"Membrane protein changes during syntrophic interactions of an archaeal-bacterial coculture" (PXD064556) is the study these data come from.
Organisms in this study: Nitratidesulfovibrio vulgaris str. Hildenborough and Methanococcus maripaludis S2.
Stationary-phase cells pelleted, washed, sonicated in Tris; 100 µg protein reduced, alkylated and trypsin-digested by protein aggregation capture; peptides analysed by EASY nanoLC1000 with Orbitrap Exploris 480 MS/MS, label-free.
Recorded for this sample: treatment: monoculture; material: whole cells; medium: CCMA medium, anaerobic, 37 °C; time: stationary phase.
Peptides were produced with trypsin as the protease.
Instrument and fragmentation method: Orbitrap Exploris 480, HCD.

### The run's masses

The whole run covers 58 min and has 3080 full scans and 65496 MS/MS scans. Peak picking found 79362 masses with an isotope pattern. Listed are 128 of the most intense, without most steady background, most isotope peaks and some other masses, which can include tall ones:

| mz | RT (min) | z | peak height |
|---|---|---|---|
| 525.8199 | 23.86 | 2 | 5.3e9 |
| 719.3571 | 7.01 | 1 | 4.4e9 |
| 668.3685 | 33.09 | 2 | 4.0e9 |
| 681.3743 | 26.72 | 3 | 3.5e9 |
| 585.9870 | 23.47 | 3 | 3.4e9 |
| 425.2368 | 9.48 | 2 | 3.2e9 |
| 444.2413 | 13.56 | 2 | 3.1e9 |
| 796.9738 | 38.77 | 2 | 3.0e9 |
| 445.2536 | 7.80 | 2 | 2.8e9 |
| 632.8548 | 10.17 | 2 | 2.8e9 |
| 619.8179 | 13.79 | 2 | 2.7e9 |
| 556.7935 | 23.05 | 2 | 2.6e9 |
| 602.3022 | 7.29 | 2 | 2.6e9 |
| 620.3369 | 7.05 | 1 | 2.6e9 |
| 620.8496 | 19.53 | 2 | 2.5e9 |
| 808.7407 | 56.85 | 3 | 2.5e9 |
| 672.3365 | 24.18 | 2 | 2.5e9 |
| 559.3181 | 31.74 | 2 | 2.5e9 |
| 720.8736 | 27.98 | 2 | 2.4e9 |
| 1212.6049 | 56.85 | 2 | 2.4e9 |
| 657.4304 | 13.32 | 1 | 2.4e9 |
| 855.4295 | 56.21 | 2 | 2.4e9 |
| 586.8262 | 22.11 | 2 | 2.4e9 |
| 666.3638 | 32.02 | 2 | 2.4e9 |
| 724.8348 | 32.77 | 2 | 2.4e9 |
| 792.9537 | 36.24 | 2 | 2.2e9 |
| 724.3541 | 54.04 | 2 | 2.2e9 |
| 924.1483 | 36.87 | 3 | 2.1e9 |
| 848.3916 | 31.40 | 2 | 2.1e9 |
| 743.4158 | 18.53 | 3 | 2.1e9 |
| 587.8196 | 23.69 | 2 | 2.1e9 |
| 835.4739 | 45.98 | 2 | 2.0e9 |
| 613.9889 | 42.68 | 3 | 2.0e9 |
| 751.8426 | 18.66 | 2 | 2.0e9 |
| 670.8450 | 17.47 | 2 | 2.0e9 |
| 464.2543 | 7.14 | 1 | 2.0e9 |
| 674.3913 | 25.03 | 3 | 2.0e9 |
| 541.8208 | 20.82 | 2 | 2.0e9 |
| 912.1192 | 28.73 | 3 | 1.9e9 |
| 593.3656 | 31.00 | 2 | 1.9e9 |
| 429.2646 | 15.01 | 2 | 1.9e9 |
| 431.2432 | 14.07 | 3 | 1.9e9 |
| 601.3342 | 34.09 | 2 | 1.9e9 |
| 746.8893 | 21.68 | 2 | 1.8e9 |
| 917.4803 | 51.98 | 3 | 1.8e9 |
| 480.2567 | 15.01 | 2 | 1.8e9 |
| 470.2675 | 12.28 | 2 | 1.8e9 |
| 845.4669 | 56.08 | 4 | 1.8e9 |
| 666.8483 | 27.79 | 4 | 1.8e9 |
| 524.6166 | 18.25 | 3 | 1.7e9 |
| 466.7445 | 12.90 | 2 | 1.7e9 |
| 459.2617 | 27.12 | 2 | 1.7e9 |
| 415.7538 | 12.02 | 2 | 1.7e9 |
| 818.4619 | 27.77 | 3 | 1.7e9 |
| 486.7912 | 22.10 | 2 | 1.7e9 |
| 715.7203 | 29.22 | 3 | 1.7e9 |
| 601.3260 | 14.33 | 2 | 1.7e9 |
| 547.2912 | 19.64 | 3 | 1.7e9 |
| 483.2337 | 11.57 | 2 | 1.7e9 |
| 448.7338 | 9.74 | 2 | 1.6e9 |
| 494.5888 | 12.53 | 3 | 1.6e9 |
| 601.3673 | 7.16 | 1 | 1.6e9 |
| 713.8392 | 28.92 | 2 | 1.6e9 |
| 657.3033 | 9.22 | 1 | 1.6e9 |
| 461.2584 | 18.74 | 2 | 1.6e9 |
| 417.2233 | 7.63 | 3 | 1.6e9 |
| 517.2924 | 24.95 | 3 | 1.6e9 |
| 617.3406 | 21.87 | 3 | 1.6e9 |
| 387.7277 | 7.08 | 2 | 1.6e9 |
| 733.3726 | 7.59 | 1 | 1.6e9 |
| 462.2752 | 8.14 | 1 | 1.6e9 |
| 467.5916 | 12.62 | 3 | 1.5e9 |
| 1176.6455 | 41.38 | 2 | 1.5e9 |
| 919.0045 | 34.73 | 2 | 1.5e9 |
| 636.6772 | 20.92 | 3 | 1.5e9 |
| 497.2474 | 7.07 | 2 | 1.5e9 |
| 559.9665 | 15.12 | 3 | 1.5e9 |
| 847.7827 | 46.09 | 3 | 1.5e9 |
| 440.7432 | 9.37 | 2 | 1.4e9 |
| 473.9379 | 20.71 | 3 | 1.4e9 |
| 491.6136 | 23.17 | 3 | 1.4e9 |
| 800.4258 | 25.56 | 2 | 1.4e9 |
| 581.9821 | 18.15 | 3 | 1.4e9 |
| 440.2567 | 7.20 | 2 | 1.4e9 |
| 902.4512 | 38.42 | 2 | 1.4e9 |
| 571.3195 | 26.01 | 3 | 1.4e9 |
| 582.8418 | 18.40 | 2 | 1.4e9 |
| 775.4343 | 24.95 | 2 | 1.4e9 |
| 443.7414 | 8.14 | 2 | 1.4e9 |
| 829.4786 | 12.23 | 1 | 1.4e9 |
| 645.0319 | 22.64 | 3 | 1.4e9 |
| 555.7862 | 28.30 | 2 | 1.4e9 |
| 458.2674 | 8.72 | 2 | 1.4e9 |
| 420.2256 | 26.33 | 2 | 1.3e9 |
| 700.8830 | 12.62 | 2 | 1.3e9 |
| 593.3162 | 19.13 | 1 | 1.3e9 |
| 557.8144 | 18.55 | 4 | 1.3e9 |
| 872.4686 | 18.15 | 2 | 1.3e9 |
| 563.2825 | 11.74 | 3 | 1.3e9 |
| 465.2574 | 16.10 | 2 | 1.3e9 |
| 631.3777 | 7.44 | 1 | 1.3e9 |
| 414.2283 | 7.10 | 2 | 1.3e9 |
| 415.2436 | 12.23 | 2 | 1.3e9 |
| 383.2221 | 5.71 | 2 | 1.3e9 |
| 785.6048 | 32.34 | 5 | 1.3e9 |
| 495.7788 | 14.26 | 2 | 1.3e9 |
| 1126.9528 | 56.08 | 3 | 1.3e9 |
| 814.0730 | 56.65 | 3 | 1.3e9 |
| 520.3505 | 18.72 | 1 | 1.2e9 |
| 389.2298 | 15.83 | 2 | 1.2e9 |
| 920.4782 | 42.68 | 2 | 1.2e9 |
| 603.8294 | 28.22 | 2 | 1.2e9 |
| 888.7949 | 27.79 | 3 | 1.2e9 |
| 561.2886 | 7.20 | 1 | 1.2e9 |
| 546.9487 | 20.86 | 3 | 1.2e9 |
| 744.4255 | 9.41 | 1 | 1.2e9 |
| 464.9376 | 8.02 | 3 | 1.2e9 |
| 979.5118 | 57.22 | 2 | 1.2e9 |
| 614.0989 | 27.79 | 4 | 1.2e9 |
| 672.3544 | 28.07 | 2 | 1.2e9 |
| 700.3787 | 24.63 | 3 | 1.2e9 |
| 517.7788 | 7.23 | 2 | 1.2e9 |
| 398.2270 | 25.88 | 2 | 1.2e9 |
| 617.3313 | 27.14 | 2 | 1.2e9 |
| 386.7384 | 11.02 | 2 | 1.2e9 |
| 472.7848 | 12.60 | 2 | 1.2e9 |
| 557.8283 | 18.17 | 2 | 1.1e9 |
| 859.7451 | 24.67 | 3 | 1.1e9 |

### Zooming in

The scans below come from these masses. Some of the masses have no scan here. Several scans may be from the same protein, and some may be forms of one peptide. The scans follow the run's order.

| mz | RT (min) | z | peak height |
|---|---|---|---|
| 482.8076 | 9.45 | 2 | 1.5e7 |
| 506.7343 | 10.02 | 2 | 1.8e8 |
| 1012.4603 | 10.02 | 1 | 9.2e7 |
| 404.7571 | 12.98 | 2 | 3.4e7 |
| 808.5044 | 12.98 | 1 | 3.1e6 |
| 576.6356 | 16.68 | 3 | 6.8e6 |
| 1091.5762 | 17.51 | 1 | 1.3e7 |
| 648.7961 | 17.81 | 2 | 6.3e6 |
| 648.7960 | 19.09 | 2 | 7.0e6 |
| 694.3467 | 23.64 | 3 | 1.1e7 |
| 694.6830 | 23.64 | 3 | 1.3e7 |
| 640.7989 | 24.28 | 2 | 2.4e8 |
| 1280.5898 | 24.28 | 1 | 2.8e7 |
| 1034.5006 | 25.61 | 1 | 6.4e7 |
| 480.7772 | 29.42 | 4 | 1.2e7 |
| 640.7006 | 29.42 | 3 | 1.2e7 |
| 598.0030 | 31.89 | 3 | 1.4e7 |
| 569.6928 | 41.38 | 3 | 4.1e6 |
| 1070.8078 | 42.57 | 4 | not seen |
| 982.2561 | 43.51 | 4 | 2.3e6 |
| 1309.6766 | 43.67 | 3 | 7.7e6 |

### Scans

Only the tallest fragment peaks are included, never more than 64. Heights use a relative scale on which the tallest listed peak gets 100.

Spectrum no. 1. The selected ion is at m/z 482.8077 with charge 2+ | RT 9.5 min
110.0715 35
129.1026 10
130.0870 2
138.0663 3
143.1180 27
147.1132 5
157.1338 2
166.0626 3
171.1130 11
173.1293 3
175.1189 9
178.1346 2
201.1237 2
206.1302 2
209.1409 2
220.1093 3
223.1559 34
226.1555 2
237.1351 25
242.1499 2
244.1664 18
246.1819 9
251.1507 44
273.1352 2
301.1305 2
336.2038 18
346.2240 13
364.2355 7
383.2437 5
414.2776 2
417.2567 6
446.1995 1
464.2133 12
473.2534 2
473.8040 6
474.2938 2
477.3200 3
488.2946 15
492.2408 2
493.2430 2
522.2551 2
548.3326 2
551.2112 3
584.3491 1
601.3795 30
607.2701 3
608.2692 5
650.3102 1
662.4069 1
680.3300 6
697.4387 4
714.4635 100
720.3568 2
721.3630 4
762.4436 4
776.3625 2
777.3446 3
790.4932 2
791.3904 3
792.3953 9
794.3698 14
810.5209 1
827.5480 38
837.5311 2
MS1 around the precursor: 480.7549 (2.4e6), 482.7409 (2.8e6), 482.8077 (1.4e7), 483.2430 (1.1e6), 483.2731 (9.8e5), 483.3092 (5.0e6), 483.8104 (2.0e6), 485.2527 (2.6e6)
Peptide: HLLLAGGKR
ID confidence: 0.99
Alternative assignments: none
Identified fragments: [(110.0715, "H immonium"), (175.1189, "y(1)"), (223.1559, "a(2)"), (242.1499, "int. LAG"), (251.1507, "b(2)"), (346.2240, "b(3)-H2O"), (364.2355, "b(3)"), (414.2776, "y(8)^2"), (417.2567, "y(4)"), (473.8040, "parent-H2O^2"), (474.2938, "parent-NH3^2"), (477.3200, "b(4)"), (488.2946, "y(5)"), (584.3491, "y(6)-NH3"), (601.3795, "y(6)"), (697.4387, "y(7)-NH3"), (714.4635, "y(7)"), (790.4932, "b(8)"), (810.5209, "y(8)-NH3"), (827.5480, "y(8)")]

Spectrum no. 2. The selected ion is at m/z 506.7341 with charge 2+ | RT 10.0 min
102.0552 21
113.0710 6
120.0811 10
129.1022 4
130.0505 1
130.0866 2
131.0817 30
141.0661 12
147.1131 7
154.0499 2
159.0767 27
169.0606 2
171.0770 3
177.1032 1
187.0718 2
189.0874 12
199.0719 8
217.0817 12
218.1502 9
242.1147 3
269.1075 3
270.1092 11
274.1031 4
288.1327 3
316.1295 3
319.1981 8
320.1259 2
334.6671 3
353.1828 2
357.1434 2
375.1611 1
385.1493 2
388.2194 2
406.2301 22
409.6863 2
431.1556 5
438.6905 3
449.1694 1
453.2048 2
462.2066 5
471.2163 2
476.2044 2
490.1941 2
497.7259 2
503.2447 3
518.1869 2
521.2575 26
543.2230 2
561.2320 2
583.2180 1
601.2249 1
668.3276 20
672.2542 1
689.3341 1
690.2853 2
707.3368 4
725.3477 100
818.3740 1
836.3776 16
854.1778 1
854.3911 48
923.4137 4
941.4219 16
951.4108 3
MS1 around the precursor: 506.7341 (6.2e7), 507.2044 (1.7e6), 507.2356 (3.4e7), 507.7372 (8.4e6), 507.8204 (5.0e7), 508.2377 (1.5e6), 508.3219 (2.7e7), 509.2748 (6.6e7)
Peptide: ASEGFDSTAK
ID confidence: 0.99
Alternative assignments: none
Identified fragments: [(102.0552, "E immonium"), (120.0811, "F immonium"), (129.1022, "y(1)-H2O"), (130.0866, "y(1)-NH3"), (131.0817, "a(2)"), (141.0661, "b(2)-H2O"), (147.1131, "y(1)"), (159.0767, "b(2)"), (169.0606, "int. EG-H2O"), (171.0770, "int. ST-H2O"), (187.0718, "int. EG"), (189.0874, "int. ST"), (199.0719, "int. SE-H2O"), (217.0817, "int. SE"), (218.1502, "y(2)"), (270.1092, "b(3)-H2O"), (274.1031, "int. SEG"), (319.1981, "y(3)"), (320.1259, "int. GFD"), (334.6671, "y(6)^2"), (388.2194, "y(4)-H2O"), (406.2301, "y(4)"), (449.1694, "int. EGFD"), (462.2066, "y(9)-H2O^2"), (471.2163, "y(9)^2"), (497.7259, "parent-H2O^2"), (503.2447, "y(5)-H2O"), (521.2575, "y(5)"), (668.3276, "y(6)"), (707.3368, "y(7)-H2O"), (725.3477, "y(7)"), (836.3776, "y(8)-H2O"), (854.3911, "y(8)"), (923.4137, "y(9)-H2O"), (941.4219, "y(9)")]

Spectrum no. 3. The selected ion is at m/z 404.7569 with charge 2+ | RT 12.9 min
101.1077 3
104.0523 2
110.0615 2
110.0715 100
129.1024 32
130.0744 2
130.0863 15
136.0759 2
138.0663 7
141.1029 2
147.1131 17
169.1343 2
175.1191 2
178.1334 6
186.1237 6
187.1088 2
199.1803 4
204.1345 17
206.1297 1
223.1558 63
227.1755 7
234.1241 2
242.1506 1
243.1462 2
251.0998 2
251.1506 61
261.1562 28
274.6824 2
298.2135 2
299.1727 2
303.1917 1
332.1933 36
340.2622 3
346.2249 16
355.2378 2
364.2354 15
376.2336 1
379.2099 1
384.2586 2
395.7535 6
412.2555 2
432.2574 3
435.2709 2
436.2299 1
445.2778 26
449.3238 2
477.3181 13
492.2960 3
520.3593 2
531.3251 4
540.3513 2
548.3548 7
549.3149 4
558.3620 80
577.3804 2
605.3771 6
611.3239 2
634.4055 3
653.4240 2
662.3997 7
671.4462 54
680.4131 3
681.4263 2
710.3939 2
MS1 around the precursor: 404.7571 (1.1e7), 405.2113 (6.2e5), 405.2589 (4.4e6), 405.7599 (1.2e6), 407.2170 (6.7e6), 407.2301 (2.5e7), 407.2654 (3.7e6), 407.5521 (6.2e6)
Relative to scan 1, this peptide measures about 156.10 Da lighter. Shared peaks include that scan's b(2), b(3) and b(4). Moved by the same mass: scan 1's y(4) to 261.1562 (y(3) here), y(5) to 332.1933 (y(4) here), y(6) to 445.2778 (y(5) here), y(7) to 558.3620 (y(6) here), y(8) to 671.4462 (y(7) here).
Peptide: HLLLAGGK
ID confidence: 0.99
Alternative assignments: none
Identified fragments: [(101.1077, "K immonium"), (110.0715, "H immonium"), (129.1024, "y(1)-H2O"), (130.0863, "y(1)-NH3"), (147.1131, "y(1)"), (186.1237, "y(2)-H2O"), (187.1088, "y(2)-NH3"), (199.1803, "int. LL-CO"), (204.1345, "y(2)"), (223.1558, "a(2)"), (227.1755, "int. LL"), (242.1506, "int. LAG"), (243.1462, "y(3)-H2O"), (251.1506, "b(2)"), (261.1562, "y(3)"), (274.6824, "b(5)^2"), (298.2135, "int. LLA"), (299.1727, "int. LAGG"), (303.1917, "b(6)^2"), (332.1933, "y(4)"), (340.2622, "int. LLL"), (346.2249, "b(3)-H2O"), (364.2354, "b(3)"), (395.7535, "parent-H2O^2"), (445.2778, "y(5)"), (449.3238, "a(4)"), (477.3181, "b(4)"), (520.3593, "a(5)"), (548.3548, "b(5)"), (558.3620, "y(6)"), (577.3804, "a(6)"), (605.3771, "b(6)"), (634.4055, "a(7)"), (662.3997, "b(7)"), (671.4462, "y(7)")]

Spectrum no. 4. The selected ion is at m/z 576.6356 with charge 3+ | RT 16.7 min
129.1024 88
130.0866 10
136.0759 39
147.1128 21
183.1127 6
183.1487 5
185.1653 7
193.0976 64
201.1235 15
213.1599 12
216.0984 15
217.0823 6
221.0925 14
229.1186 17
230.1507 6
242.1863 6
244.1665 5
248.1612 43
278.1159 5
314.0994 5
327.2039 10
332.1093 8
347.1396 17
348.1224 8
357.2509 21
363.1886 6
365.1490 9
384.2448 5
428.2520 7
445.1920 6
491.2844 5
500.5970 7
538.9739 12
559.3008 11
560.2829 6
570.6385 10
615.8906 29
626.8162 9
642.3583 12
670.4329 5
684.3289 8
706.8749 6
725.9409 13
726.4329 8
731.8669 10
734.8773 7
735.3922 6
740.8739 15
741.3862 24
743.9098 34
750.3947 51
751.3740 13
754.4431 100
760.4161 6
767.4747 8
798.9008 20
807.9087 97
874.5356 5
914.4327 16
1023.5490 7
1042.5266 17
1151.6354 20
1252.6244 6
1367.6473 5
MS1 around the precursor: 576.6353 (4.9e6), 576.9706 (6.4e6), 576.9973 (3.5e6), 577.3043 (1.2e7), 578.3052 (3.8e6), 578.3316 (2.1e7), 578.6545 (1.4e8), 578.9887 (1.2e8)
Peptide: IDSELKKYMEKDTK
ID confidence: 0.99
Alternative assignments: none
Identified fragments: [(129.1024, "y(1)-H2O"), (130.0866, "y(1)-NH3"), (136.0759, "Y immonium"), (147.1128, "y(1)"), (201.1235, "a(2)"), (217.0823, "int. SE"), (229.1186, "b(2)"), (230.1507, "y(2)-H2O"), (242.1863, "int. LK"), (248.1612, "y(2)"), (314.0994, "int. DSE-H2O"), (332.1093, "int. DSE"), (363.1886, "y(3)"), (445.1920, "b(4)"), (491.2844, "y(4)"), (500.5970, "y(12)^3"), (570.6385, "parent-H2O^3"), (642.3583, "y(10)^2"), (706.8749, "y(11)^2"), (731.8669, "b(12)-H2O^2"), (740.8739, "b(12)^2"), (741.3862, "y(12)-H2O^2"), (750.3947, "y(12)^2"), (751.3740, "y(6)"), (798.9008, "y(13)-H2O^2"), (807.9087, "y(13)^2"), (914.4327, "y(7)"), (1042.5266, "y(8)")]

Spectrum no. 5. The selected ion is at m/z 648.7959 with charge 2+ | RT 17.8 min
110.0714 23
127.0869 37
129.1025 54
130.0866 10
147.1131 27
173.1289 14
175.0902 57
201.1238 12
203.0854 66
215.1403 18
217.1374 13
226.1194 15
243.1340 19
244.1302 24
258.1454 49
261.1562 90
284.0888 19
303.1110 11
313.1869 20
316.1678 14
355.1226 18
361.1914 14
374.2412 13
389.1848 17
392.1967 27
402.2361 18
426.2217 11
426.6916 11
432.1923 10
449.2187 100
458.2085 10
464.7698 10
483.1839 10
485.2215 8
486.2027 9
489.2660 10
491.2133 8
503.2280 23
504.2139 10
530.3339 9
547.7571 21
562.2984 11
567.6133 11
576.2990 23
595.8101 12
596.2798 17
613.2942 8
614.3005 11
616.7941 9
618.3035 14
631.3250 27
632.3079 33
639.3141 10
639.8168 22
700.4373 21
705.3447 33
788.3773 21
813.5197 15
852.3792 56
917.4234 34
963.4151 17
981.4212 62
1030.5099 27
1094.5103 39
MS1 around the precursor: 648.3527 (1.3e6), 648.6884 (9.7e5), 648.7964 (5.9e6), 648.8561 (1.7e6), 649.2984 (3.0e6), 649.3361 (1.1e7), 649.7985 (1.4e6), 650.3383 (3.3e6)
Peptide: AMLEM[+15.9949]ESDNLK
ID confidence: 0.95
Alternative assignments: none
Identified fragments: [(129.1025, "y(1)-H2O"), (130.0866, "y(1)-NH3"), (147.1131, "y(1)"), (175.0902, "a(2)"), (203.0854, "b(2)"), (316.1678, "b(3)"), (374.2412, "y(3)"), (426.6916, "y(7)^2"), (489.2660, "y(4)"), (491.2133, "y(8)^2"), (547.7571, "y(9)^2"), (576.2990, "y(5)"), (616.7941, "parent-CH4SO^2"), (705.3447, "y(6)"), (788.3773, "y(7)-CH4SO"), (852.3792, "y(7)"), (917.4234, "y(8)-CH4SO"), (963.4151, "y(8)-H2O"), (981.4212, "y(8)"), (1030.5099, "y(9)-CH4SO"), (1094.5103, "y(9)")]

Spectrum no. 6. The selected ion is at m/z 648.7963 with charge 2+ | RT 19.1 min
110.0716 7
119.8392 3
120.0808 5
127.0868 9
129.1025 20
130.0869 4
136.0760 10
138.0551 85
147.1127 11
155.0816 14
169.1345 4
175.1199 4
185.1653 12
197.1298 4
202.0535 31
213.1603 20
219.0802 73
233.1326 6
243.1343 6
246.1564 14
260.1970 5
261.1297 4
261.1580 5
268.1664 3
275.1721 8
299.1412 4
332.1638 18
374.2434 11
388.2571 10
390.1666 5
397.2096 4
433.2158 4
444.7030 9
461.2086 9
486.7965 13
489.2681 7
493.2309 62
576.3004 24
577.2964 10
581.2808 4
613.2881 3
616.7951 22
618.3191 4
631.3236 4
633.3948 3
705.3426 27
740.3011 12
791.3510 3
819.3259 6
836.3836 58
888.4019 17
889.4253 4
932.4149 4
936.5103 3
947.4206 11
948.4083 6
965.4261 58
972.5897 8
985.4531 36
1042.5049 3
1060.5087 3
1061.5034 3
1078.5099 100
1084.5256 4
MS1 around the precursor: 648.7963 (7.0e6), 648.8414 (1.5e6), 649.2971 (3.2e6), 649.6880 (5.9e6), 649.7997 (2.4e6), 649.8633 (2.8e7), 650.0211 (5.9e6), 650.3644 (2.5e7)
The same precursor as scan 5. A modification may sit on another residue here, which would move the fragments between the two sites. Shared peaks include scan 5's y(1), y(3), y(4), y(5) and y(6).
Peptide: AM[+15.9949]LEMESDNLK
ID confidence: 0.99
Alternative assignments: none
Identified fragments: [(129.1025, "y(1)-H2O"), (130.0869, "y(1)-NH3"), (147.1127, "y(1)"), (155.0816, "b(2)-CH4SO"), (219.0802, "b(2)"), (233.1326, "int. M[+15.9949]L-CO"), (243.1343, "int. LE"), (260.1970, "y(2)"), (261.1297, "int. M[+15.9949]L"), (268.1664, "b(3)-CH4SO"), (332.1638, "b(3)"), (374.2434, "y(3)"), (397.2096, "b(4)-CH4SO"), (433.2158, "a(4)"), (461.2086, "b(4)"), (489.2681, "y(4)"), (576.3004, "y(5)"), (616.7951, "parent-CH4SO^2"), (705.3426, "y(6)"), (836.3836, "y(7)"), (947.4206, "y(8)-H2O"), (948.4083, "y(8)-NH3"), (965.4261, "y(8)"), (1060.5087, "y(9)-H2O"), (1061.5034, "y(9)-H2O M+1"), (1078.5099, "y(9)")]
Probably mixed in: VIVPPANNMDAR [z=2] - y(1) 175.1199, b(2) 213.1603, y(2) 246.1564, y(7) 791.3510, y(8) 888.4019, y(9) 985.4531, y(10) 1084.5256

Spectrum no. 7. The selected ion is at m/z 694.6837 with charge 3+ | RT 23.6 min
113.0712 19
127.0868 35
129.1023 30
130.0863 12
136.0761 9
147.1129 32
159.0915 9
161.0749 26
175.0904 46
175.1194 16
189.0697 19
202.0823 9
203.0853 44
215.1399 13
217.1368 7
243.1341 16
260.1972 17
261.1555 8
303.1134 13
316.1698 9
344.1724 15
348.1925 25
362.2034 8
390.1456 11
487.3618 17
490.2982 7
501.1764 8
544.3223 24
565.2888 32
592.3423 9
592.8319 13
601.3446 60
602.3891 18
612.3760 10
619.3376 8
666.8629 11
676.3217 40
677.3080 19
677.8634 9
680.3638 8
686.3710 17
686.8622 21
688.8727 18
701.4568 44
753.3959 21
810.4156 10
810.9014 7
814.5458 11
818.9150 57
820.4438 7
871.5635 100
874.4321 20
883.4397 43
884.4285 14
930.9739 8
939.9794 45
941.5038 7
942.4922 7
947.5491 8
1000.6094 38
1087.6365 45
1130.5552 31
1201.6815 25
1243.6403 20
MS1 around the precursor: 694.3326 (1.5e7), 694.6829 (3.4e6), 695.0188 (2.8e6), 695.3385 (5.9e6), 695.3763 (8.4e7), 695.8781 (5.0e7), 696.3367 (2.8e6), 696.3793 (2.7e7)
Peptide: AMLEMESDNLKSIEKTNK as its M+1 isotope
ID confidence: 0.99
Alternative assignments: none
Identified fragments: [(129.1023, "y(1)-H2O"), (130.0863, "y(1)-NH3"), (147.1129, "y(1)"), (175.0904, "a(2)"), (203.0853, "b(2)"), (261.1555, "y(2)"), (316.1698, "b(3)"), (362.2034, "y(3)"), (490.2982, "y(4)"), (619.3376, "y(5)"), (680.3638, "y(12)-NH3^2"), (688.8727, "y(12)^2"), (753.3959, "y(13)^2"), (818.9150, "y(14)^2"), (874.4321, "y(15)-H2O^2"), (883.4397, "y(15)^2"), (930.9739, "y(16)-H2O^2"), (939.9794, "y(16)^2"), (947.5491, "y(8)")]

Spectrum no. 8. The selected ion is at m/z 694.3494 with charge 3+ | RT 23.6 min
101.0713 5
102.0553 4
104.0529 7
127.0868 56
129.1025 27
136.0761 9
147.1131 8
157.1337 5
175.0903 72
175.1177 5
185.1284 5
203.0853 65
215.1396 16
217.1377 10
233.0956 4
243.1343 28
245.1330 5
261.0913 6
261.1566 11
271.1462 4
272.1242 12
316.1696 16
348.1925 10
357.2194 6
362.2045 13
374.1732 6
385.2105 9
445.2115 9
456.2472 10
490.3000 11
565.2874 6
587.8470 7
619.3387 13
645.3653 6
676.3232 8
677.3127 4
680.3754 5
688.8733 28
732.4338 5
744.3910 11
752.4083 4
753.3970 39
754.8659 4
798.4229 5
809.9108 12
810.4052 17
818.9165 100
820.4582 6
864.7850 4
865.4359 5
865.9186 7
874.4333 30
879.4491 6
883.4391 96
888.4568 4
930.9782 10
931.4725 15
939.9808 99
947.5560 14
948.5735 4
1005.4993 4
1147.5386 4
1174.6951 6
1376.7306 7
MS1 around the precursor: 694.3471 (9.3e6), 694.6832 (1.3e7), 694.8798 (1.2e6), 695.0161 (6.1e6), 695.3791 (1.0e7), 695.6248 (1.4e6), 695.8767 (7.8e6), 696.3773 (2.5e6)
Compared with scan 5, this peptide measures about 784.45 Da heavier. Recurring here: scan 5's b(2), b(3) and y(1). Moved by the same mass, divided by the ion's charge: that scan's y(7)^2 to 818.9165 (y(14)^2 here), y(8)^2 to 883.4391 (y(15)^2 here), y(9)^2 to 939.9808 (y(16)^2 here).
Peptide: AMLEMESDNLKSIEKTNK
ID confidence: 0.99
Alternative assignments: none
Identified fragments: [(102.0553, "E immonium"), (104.0529, "M immonium"), (129.1025, "y(1)-H2O"), (147.1131, "y(1)"), (175.0903, "a(2)"), (203.0853, "b(2)"), (215.1396, "int. LE-CO"), (217.1377, "int. ML-CO"), (233.0956, "int. EM-CO"), (243.1343, "int. LE"), (245.1330, "int. ML"), (261.0913, "int. EM"), (261.1566, "y(2)"), (316.1696, "b(3)"), (362.2045, "y(3)"), (374.1732, "int. MLE"), (445.2115, "b(4)"), (490.3000, "y(4)"), (587.8470, "y(10)^2"), (619.3387, "y(5)"), (688.8733, "y(12)^2"), (732.4338, "y(6)"), (744.3910, "y(13)-H2O^2"), (753.3970, "y(13)^2"), (809.9108, "y(14)-H2O^2"), (810.4052, "y(14)-NH3^2"), (818.9165, "y(14)^2"), (874.4333, "y(15)-H2O^2"), (883.4391, "y(15)^2"), (930.9782, "y(16)-H2O^2"), (931.4725, "y(16)-NH3^2"), (939.9808, "y(16)^2"), (947.5560, "y(8)"), (1005.4993, "y(17)^2"), (1376.7306, "y(12)")]

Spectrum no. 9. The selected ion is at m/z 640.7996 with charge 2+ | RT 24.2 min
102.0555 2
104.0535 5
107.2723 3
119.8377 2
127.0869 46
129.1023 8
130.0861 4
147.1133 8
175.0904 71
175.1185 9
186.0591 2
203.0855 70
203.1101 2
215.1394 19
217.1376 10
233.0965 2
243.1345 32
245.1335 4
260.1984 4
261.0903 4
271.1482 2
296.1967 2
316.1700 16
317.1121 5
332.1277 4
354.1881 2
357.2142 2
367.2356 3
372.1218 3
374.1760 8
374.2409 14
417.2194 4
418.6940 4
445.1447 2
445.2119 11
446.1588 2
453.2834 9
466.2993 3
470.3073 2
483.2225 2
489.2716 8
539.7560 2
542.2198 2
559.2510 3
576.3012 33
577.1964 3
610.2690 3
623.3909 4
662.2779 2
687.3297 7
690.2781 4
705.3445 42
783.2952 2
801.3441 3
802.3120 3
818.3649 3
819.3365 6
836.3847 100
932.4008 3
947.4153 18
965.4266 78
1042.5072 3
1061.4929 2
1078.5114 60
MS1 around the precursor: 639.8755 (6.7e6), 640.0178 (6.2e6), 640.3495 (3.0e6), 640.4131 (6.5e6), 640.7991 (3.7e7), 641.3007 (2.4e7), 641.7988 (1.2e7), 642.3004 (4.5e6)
Relative to scan 5, the neutral mass is about 15.99 Da lighter. Recurring here: that scan's b(2), b(3), y(1), y(3), y(4), y(5) and y(6). Shifted by that mass, divided by the ion's charge: that scan's y(7) to 836.3847, y(7)^2 to 418.6940, y(8) to 965.4266, y(8)^2 to 483.2225, y(9) to 1078.5114.
Peptide: AMLEMESDNLK
ID confidence: 0.99
Alternative assignments: none
Identified fragments: [(102.0555, "E immonium"), (104.0535, "M immonium"), (129.1023, "y(1)-H2O"), (130.0861, "y(1)-NH3"), (147.1133, "y(1)"), (175.0904, "a(2)"), (203.0855, "b(2)"), (215.1394, "int. LE-CO"), (217.1376, "int. ML-CO"), (233.0965, "int. EM-CO"), (243.1345, "int. LE"), (245.1335, "int. ML"), (260.1984, "y(2)"), (261.0903, "int. EM"), (316.1700, "b(3)"), (317.1121, "int. SDN"), (357.2142, "y(3)-NH3"), (374.1760, "int. MLE"), (374.2409, "y(3)"), (417.2194, "a(4)"), (418.6940, "y(7)^2"), (445.2119, "b(4)"), (483.2225, "y(8)^2"), (489.2716, "y(4)"), (539.7560, "y(9)^2"), (576.3012, "y(5)"), (687.3297, "y(6)-H2O"), (705.3445, "y(6)"), (836.3847, "y(7)"), (947.4153, "y(8)-H2O"), (965.4266, "y(8)"), (1061.4929, "y(9)-NH3"), (1078.5114, "y(9)")]

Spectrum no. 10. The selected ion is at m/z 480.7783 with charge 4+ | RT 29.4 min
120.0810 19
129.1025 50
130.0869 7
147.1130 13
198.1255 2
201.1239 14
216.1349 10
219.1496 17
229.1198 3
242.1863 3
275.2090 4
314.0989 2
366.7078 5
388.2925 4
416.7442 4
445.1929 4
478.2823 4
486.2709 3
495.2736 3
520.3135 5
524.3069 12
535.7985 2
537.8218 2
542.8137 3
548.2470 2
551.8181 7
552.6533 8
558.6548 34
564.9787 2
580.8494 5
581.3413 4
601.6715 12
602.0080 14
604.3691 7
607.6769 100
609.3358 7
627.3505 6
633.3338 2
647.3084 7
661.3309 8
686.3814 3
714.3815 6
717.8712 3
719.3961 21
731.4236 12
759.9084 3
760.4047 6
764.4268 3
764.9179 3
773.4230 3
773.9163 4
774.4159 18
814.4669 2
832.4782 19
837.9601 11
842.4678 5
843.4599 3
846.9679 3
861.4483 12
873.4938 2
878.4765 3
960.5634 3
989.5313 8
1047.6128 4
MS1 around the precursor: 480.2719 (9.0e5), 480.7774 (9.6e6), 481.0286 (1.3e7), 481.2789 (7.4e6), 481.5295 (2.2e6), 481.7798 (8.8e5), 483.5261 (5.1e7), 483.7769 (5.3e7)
Peptide: VFDREILSKIDSELKK
ID confidence: 0.99
Alternative assignments: none
Identified fragments: [(120.0810, "F immonium"), (129.1025, "y(1)-H2O"), (130.0869, "y(1)-NH3"), (147.1130, "y(1)"), (198.1255, "int. SK-H2O"), (201.1239, "int. LS"), (216.1349, "int. SK"), (219.1496, "a(2)"), (229.1198, "int. ID"), (242.1863, "int. KI"), (275.2090, "y(2)"), (388.2925, "y(3)"), (416.7442, "y(7)^2"), (445.1929, "int. IDSE"), (520.3135, "y(13)^3"), (524.3069, "y(9)^2"), (535.7985, "b(9)-H2O^2"), (548.2470, "int. FDRE"), (558.6548, "y(14)^3"), (580.8494, "y(10)^2"), (604.3691, "y(5)"), (607.6769, "y(15)^3"), (647.3084, "b(5)"), (719.3961, "y(6)"), (760.4047, "b(6)"), (814.4669, "y(7)-H2O"), (832.4782, "y(7)"), (873.4938, "b(7)"), (1047.6128, "y(9)")]

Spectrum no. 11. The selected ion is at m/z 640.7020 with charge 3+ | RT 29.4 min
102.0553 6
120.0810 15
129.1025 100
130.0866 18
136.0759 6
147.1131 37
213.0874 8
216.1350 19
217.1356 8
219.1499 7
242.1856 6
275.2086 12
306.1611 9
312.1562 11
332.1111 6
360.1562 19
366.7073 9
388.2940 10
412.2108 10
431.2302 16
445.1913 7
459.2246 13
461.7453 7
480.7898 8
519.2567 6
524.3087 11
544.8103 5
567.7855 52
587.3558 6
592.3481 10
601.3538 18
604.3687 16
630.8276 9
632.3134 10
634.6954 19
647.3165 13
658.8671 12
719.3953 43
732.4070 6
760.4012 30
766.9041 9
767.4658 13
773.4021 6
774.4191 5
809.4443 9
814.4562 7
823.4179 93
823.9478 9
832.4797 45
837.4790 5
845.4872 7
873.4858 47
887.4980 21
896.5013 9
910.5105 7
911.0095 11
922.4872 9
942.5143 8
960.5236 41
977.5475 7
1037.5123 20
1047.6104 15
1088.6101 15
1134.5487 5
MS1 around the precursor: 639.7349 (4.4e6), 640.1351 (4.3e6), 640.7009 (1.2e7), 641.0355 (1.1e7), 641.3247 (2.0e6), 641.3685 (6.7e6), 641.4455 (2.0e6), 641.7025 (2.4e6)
Same neutral mass as scan 10, at another charge and at about the same time. Recurring here: that scan's y(1), y(2), y(3), y(5), y(6), y(7), y(9) and y(9)^2.
Peptide: VFDREILSKIDSELKK
ID confidence: 0.99
Alternative assignments: none
Identified fragments: [(102.0553, "E immonium"), (120.0810, "F immonium"), (129.1025, "y(1)-H2O"), (130.0866, "y(1)-NH3"), (147.1131, "y(1)"), (216.1350, "int. SK"), (219.1499, "a(2)"), (242.1856, "int. KI"), (275.2086, "y(2)"), (332.1111, "int. DSE"), (388.2940, "y(3)"), (445.1913, "int. IDSE"), (480.7898, "y(8)^2"), (524.3087, "y(9)^2"), (544.8103, "b(9)^2"), (592.3481, "b(10)-H2O^2"), (601.3538, "b(10)^2"), (604.3687, "y(5)"), (634.6954, "parent-H2O^3"), (647.3165, "b(5)"), (658.8671, "b(11)^2"), (719.3953, "y(6)"), (732.4070, "a(6)"), (760.4012, "b(6)"), (766.9041, "b(13)^2"), (832.4797, "y(7)"), (837.4790, "y(14)^2"), (845.4872, "a(7)"), (873.4858, "b(7)"), (887.4980, "b(15)^2"), (911.0095, "y(15)^2"), (942.5143, "b(8)-H2O"), (960.5236, "b(8)"), (1047.6104, "y(9)"), (1088.6101, "b(9)")]

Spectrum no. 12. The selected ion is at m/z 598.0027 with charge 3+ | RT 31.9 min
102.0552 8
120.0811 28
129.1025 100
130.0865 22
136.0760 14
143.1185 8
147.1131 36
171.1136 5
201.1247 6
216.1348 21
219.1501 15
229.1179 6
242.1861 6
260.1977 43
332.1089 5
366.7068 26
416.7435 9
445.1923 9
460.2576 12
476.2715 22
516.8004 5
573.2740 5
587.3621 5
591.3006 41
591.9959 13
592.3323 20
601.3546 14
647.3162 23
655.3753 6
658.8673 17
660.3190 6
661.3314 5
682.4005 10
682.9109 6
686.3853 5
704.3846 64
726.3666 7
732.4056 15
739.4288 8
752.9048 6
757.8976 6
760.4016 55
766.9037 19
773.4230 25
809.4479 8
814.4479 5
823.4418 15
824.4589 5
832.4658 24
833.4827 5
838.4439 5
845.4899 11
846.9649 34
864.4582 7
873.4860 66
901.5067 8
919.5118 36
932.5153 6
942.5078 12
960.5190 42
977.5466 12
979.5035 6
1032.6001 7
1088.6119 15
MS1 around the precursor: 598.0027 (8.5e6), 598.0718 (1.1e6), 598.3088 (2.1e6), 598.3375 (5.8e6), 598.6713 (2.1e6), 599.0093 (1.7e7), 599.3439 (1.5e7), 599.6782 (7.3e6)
Relative to scan 10, this peptide measures about 128.10 Da lighter. Recurring here: that scan's b(5), b(6), b(7) and y(1). Shifted by that mass: that scan's y(3) to 260.1977 (y(2) here), y(5) to 476.2715 (y(4) here), y(6) to 591.3006 (y(5) here), y(7) to 704.3846 (y(6) here), y(9) to 919.5118 (y(8) here).
Peptide: VFDREILSKIDSELK
ID confidence: 0.99
Alternative assignments: none
Identified fragments: [(102.0552, "E immonium"), (120.0811, "F immonium"), (129.1025, "y(1)-H2O"), (130.0865, "y(1)-NH3"), (147.1131, "y(1)"), (201.1247, "int. LS"), (216.1348, "int. SK"), (219.1501, "a(2)"), (229.1179, "int. ID"), (242.1861, "y(2)-H2O"), (260.1977, "y(2)"), (332.1089, "int. DSE"), (416.7435, "y(7)^2"), (445.1923, "int. IDSE"), (460.2576, "y(8)^2"), (476.2715, "y(4)"), (516.8004, "y(9)^2"), (591.3006, "y(5)"), (591.9959, "parent-H2O^3"), (592.3323, "parent-H2O^3 M+1"), (601.3546, "b(10)^2"), (647.3162, "b(5)"), (658.8673, "b(11)^2"), (704.3846, "y(6)"), (732.4056, "a(6)"), (757.8976, "b(13)-H2O^2"), (760.4016, "b(6)"), (766.9037, "b(13)^2"), (773.4230, "y(13)^2"), (814.4479, "b(14)-H2O^2"), (823.4418, "b(14)^2"), (838.4439, "y(14)-NH3^2"), (845.4899, "a(7)"), (846.9649, "y(14)^2"), (873.4860, "b(7)"), (901.5067, "y(8)-H2O"), (919.5118, "y(8)"), (942.5078, "b(8)-H2O"), (960.5190, "b(8)"), (1032.6001, "y(9)"), (1088.6119, "b(9)")]

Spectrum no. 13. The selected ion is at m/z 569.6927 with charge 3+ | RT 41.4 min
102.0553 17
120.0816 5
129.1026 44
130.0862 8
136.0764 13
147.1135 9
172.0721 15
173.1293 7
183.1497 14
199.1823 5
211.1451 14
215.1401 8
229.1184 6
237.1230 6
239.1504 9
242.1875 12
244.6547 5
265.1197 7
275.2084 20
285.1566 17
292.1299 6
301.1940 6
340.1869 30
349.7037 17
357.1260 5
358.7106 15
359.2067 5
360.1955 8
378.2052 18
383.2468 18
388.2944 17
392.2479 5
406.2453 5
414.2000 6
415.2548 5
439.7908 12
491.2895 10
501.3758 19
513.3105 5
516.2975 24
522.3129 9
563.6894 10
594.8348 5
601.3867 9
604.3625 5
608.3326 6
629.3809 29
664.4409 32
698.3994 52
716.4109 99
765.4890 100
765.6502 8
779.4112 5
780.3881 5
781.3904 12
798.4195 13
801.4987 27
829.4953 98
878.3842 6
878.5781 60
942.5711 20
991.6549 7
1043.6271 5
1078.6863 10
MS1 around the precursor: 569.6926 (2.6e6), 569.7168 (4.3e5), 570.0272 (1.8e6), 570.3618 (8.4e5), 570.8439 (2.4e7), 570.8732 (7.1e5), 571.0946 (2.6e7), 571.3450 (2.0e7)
Peptide: VRPYLSILTYLLKK
ID confidence: 0.50
Alternative assignments: VRPYLSIITYLLKK (confidence 0.50)
The sequence fits with Ile and with Leu.
Identified fragments, assuming the first: [(129.1026, "y(1)-H2O"), (130.0862, "y(1)-NH3"), (136.0764, "Y immonium"), (147.1135, "y(1)"), (215.1401, "int. LT"), (237.1230, "int. TY-CO"), (239.1504, "b(2)-NH3"), (242.1875, "int. LK"), (265.1197, "int. TY"), (275.2084, "y(2)"), (349.7037, "b(6)-H2O^2"), (358.7106, "b(6)^2"), (360.1955, "int. LTY-H2O"), (378.2052, "int. LTY"), (383.2468, "y(6)^2"), (388.2944, "y(3)"), (406.2453, "b(7)-H2O^2"), (415.2548, "b(7)^2"), (439.7908, "y(7)^2"), (491.2895, "int. ILTY"), (501.3758, "y(4)"), (513.3105, "b(9)-H2O^2"), (516.2975, "b(4)"), (522.3129, "b(9)^2"), (563.6894, "parent-H2O^3"), (594.8348, "b(10)-H2O^2"), (601.3867, "a(5)"), (629.3809, "b(5)"), (664.4409, "y(5)"), (698.3994, "b(6)-H2O"), (716.4109, "b(6)"), (765.4890, "y(6)"), (801.4987, "a(7)"), (829.4953, "b(7)"), (878.5781, "y(7)"), (942.5711, "b(8)"), (991.6549, "y(8)"), (1043.6271, "b(9)"), (1078.6863, "y(9)")]

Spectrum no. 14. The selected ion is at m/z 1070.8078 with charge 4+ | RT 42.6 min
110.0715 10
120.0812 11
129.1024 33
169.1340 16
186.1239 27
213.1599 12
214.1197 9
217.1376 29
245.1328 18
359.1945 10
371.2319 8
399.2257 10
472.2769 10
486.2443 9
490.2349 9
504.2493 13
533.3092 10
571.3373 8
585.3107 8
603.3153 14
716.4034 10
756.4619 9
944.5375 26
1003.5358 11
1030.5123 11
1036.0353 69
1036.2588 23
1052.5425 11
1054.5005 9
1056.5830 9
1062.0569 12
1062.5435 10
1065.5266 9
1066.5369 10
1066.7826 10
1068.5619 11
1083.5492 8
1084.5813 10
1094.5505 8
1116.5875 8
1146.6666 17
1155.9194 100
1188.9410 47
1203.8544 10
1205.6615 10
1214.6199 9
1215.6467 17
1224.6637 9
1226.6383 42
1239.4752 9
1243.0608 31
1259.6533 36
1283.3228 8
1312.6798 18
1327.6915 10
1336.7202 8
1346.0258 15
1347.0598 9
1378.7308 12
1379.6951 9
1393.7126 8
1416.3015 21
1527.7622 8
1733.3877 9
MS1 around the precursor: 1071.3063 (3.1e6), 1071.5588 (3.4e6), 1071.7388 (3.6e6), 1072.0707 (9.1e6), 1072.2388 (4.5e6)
Peptide: IMTSAVIVPTTLMHMHSIMVETSGTNRDEIIDALAKTPR
ID confidence: 0.90
Alternative assignments: none
Identified fragments: [(110.0715, "H immonium"), (213.1599, "int. VI"), (217.1376, "a(2)"), (245.1328, "b(2)"), (359.1945, "int. TSAV"), (371.2319, "int. SAVI"), (399.2257, "int. VPTT"), (486.2443, "b(5)-H2O"), (504.2493, "b(5)"), (585.3107, "b(6)-H2O"), (603.3153, "b(6)"), (716.4034, "b(7)"), (756.4619, "y(7)"), (1066.5369, "parent-NH3^4"), (1066.7826, "parent-NH3^4 M+1"), (1084.5813, "y(20)-H2O^2"), (1155.9194, "y(31)^3"), (1188.9410, "y(32)^3"), (1215.6467, "y(22)^2"), (1226.6383, "y(33)^3"), (1259.6533, "y(34)^3"), (1283.3228, "y(35)^3"), (1327.6915, "y(24)^2"), (1346.0258, "y(37)^3"), (1527.7622, "b(28)^2"), (1733.3877, "y(31)^2")]

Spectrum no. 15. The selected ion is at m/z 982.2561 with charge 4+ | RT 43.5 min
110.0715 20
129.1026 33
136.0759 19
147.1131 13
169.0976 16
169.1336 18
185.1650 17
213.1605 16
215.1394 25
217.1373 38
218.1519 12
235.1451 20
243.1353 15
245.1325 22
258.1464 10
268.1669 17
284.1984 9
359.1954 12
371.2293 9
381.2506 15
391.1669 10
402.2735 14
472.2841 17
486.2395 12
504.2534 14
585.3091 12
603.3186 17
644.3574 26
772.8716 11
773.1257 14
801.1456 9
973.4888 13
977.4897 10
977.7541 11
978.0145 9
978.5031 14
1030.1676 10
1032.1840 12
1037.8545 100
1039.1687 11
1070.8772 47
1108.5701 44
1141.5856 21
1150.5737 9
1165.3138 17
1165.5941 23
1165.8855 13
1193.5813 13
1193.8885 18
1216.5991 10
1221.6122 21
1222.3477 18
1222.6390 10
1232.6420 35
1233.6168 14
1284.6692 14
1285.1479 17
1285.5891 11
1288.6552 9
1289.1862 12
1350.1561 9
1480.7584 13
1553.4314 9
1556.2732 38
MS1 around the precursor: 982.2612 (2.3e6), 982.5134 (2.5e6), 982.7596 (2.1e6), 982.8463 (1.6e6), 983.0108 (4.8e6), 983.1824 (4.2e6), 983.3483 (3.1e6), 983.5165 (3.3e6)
Compared with scan 14, this peptide measures about 354.21 Da lighter. The peaks in common include that scan's b(2), b(5) and b(6). Moved by the same mass, divided by the ion's charge: scan 14's y(24)^2 to 1150.5737 (y(21)^2 here), y(31)^2 to 1556.2732 (y(28)^2 here), y(31)^3 to 1037.8545 (y(28)^3 here), y(32)^3 to 1070.8772 (y(29)^3 here), y(33)^3 to 1108.5701 (y(30)^3 here).
Peptide: IMTSAVIVPTTLMHMHSIMVETSGTNRDEIIDALAK
ID confidence: 0.90
Alternative assignments: none
Identified fragments: [(110.0715, "H immonium"), (129.1026, "y(1)-H2O"), (147.1131, "y(1)"), (185.1650, "int. VI-CO"), (213.1605, "int. VI"), (215.1394, "int. TL"), (217.1373, "a(2)"), (218.1519, "y(2)"), (243.1353, "int. EI"), (245.1325, "b(2)"), (258.1464, "int. SAV"), (284.1984, "int. AVI"), (359.1954, "int. TSAV"), (371.2293, "int. SAVI"), (391.1669, "int. MTSA"), (402.2735, "y(4)"), (486.2395, "b(5)-H2O"), (504.2534, "b(5)"), (585.3091, "b(6)-H2O"), (603.3186, "b(6)"), (977.7541, "parent-H2O^4"), (1037.8545, "y(28)^3"), (1070.8772, "y(29)^3"), (1108.5701, "y(30)^3"), (1141.5856, "y(31)^3"), (1150.5737, "y(21)^2"), (1350.1561, "y(24)^2"), (1556.2732, "y(28)^2")]

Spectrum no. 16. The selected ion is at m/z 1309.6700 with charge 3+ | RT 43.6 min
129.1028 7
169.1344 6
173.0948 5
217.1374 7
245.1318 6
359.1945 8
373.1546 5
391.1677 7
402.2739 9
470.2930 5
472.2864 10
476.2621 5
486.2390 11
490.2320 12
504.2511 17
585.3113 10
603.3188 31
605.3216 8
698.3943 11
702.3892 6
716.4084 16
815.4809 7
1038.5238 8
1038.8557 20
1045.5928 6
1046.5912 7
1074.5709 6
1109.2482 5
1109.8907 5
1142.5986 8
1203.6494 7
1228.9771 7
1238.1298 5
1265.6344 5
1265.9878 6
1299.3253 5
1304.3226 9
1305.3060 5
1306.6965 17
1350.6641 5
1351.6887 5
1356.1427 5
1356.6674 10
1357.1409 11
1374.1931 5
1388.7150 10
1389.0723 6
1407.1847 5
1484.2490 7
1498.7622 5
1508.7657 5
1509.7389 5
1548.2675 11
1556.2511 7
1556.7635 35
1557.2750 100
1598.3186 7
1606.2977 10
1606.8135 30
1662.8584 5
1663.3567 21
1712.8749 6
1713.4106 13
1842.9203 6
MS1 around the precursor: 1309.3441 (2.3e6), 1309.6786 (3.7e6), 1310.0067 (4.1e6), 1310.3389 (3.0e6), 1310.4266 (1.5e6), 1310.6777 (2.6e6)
Peptide: IMTSAVIVPTTLMHMHSIMVETSGTN[+0.9840]RDEIIDALAK
ID confidence: 0.30
Alternative assignments: anything else (confidence 0.70)
Identified fragments: [(129.1028, "y(1)-H2O"), (217.1374, "a(2)"), (245.1318, "b(2)"), (359.1945, "int. TSAV"), (391.1677, "int. MTSA"), (402.2739, "y(4)"), (486.2390, "b(5)-H2O"), (504.2511, "b(5)"), (585.3113, "b(6)-H2O"), (603.3188, "b(6)"), (698.3943, "b(7)-H2O"), (716.4084, "b(7)"), (815.4809, "b(8)"), (1350.6641, "y(24)^2"), (1407.1847, "y(25)^2"), (1548.2675, "y(28)-NH3^2"), (1556.7635, "y(28)^2"), (1557.2750, "y(28)^2 M+1"), (1606.2977, "y(29)^2"), (1662.8584, "y(30)^2")]

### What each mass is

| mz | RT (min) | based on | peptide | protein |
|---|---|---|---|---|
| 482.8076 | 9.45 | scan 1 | HLLLAGGKR | idsA |
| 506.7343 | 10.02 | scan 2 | ASEGFDSTAK | gap |
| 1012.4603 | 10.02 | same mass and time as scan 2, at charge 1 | ASEGFDSTAK | gap |
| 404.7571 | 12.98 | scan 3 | HLLLAGGK | idsA |
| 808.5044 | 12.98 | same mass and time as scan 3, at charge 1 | HLLLAGGK | idsA |
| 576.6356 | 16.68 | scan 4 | IDSELKKYMEKDTK | idsA |
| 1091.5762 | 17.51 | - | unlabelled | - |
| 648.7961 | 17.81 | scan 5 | AMLEM[+15.9949]ESDNLK | gap |
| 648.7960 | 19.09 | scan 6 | AM[+15.9949]LEMESDNLK | gap |
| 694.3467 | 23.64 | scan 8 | AMLEMESDNLKSIEKTNK | gap |
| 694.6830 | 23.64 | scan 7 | AMLEMESDNLKSIEKTNK as its M+1 isotope | gap |
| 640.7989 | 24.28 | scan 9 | AMLEMESDNLK | gap |
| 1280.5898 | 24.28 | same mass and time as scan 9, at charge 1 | AMLEMESDNLK | gap |
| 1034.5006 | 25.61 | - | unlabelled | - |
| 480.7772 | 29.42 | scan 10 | VFDREILSKIDSELKK | idsA |
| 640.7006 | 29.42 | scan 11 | VFDREILSKIDSELKK | idsA |
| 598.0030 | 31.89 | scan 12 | VFDREILSKIDSELK | idsA |
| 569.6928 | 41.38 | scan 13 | VRPYLSILTYLLKK (I or L uncertain) | idsA |
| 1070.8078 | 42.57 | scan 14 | IMTSAVIVPTTLMHMHSIMVETSGTNRDEIIDALAKTPR | gap |
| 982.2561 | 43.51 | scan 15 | IMTSAVIVPTTLMHMHSIMVETSGTNRDEIIDALAK | gap |
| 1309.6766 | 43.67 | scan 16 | IMTSAVIVPTTLMHMHSIMVETSGTN[+0.9840]RDEIIDALAK (only a guess) | gap, if the peptide is right |

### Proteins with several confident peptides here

- Scans 1, 3, 4, 10, 11, 12 and 13: 6 peptides of Bifunctional short chain isoprenyl diphosphate synthase (idsA, Q6M172). These scans cover residues 2-24 and 31-53 of its 317 residues.
- Scans 2, 5, 6, 7, 8, 9, 14 and 15: 5 peptides of Glyceraldehyde-3-phosphate dehydrogenase (gap, Q6M0E6). These scans cover residues 210-248, 254-263 and 317-334 of its 340 residues. Scan 16 may belong here too.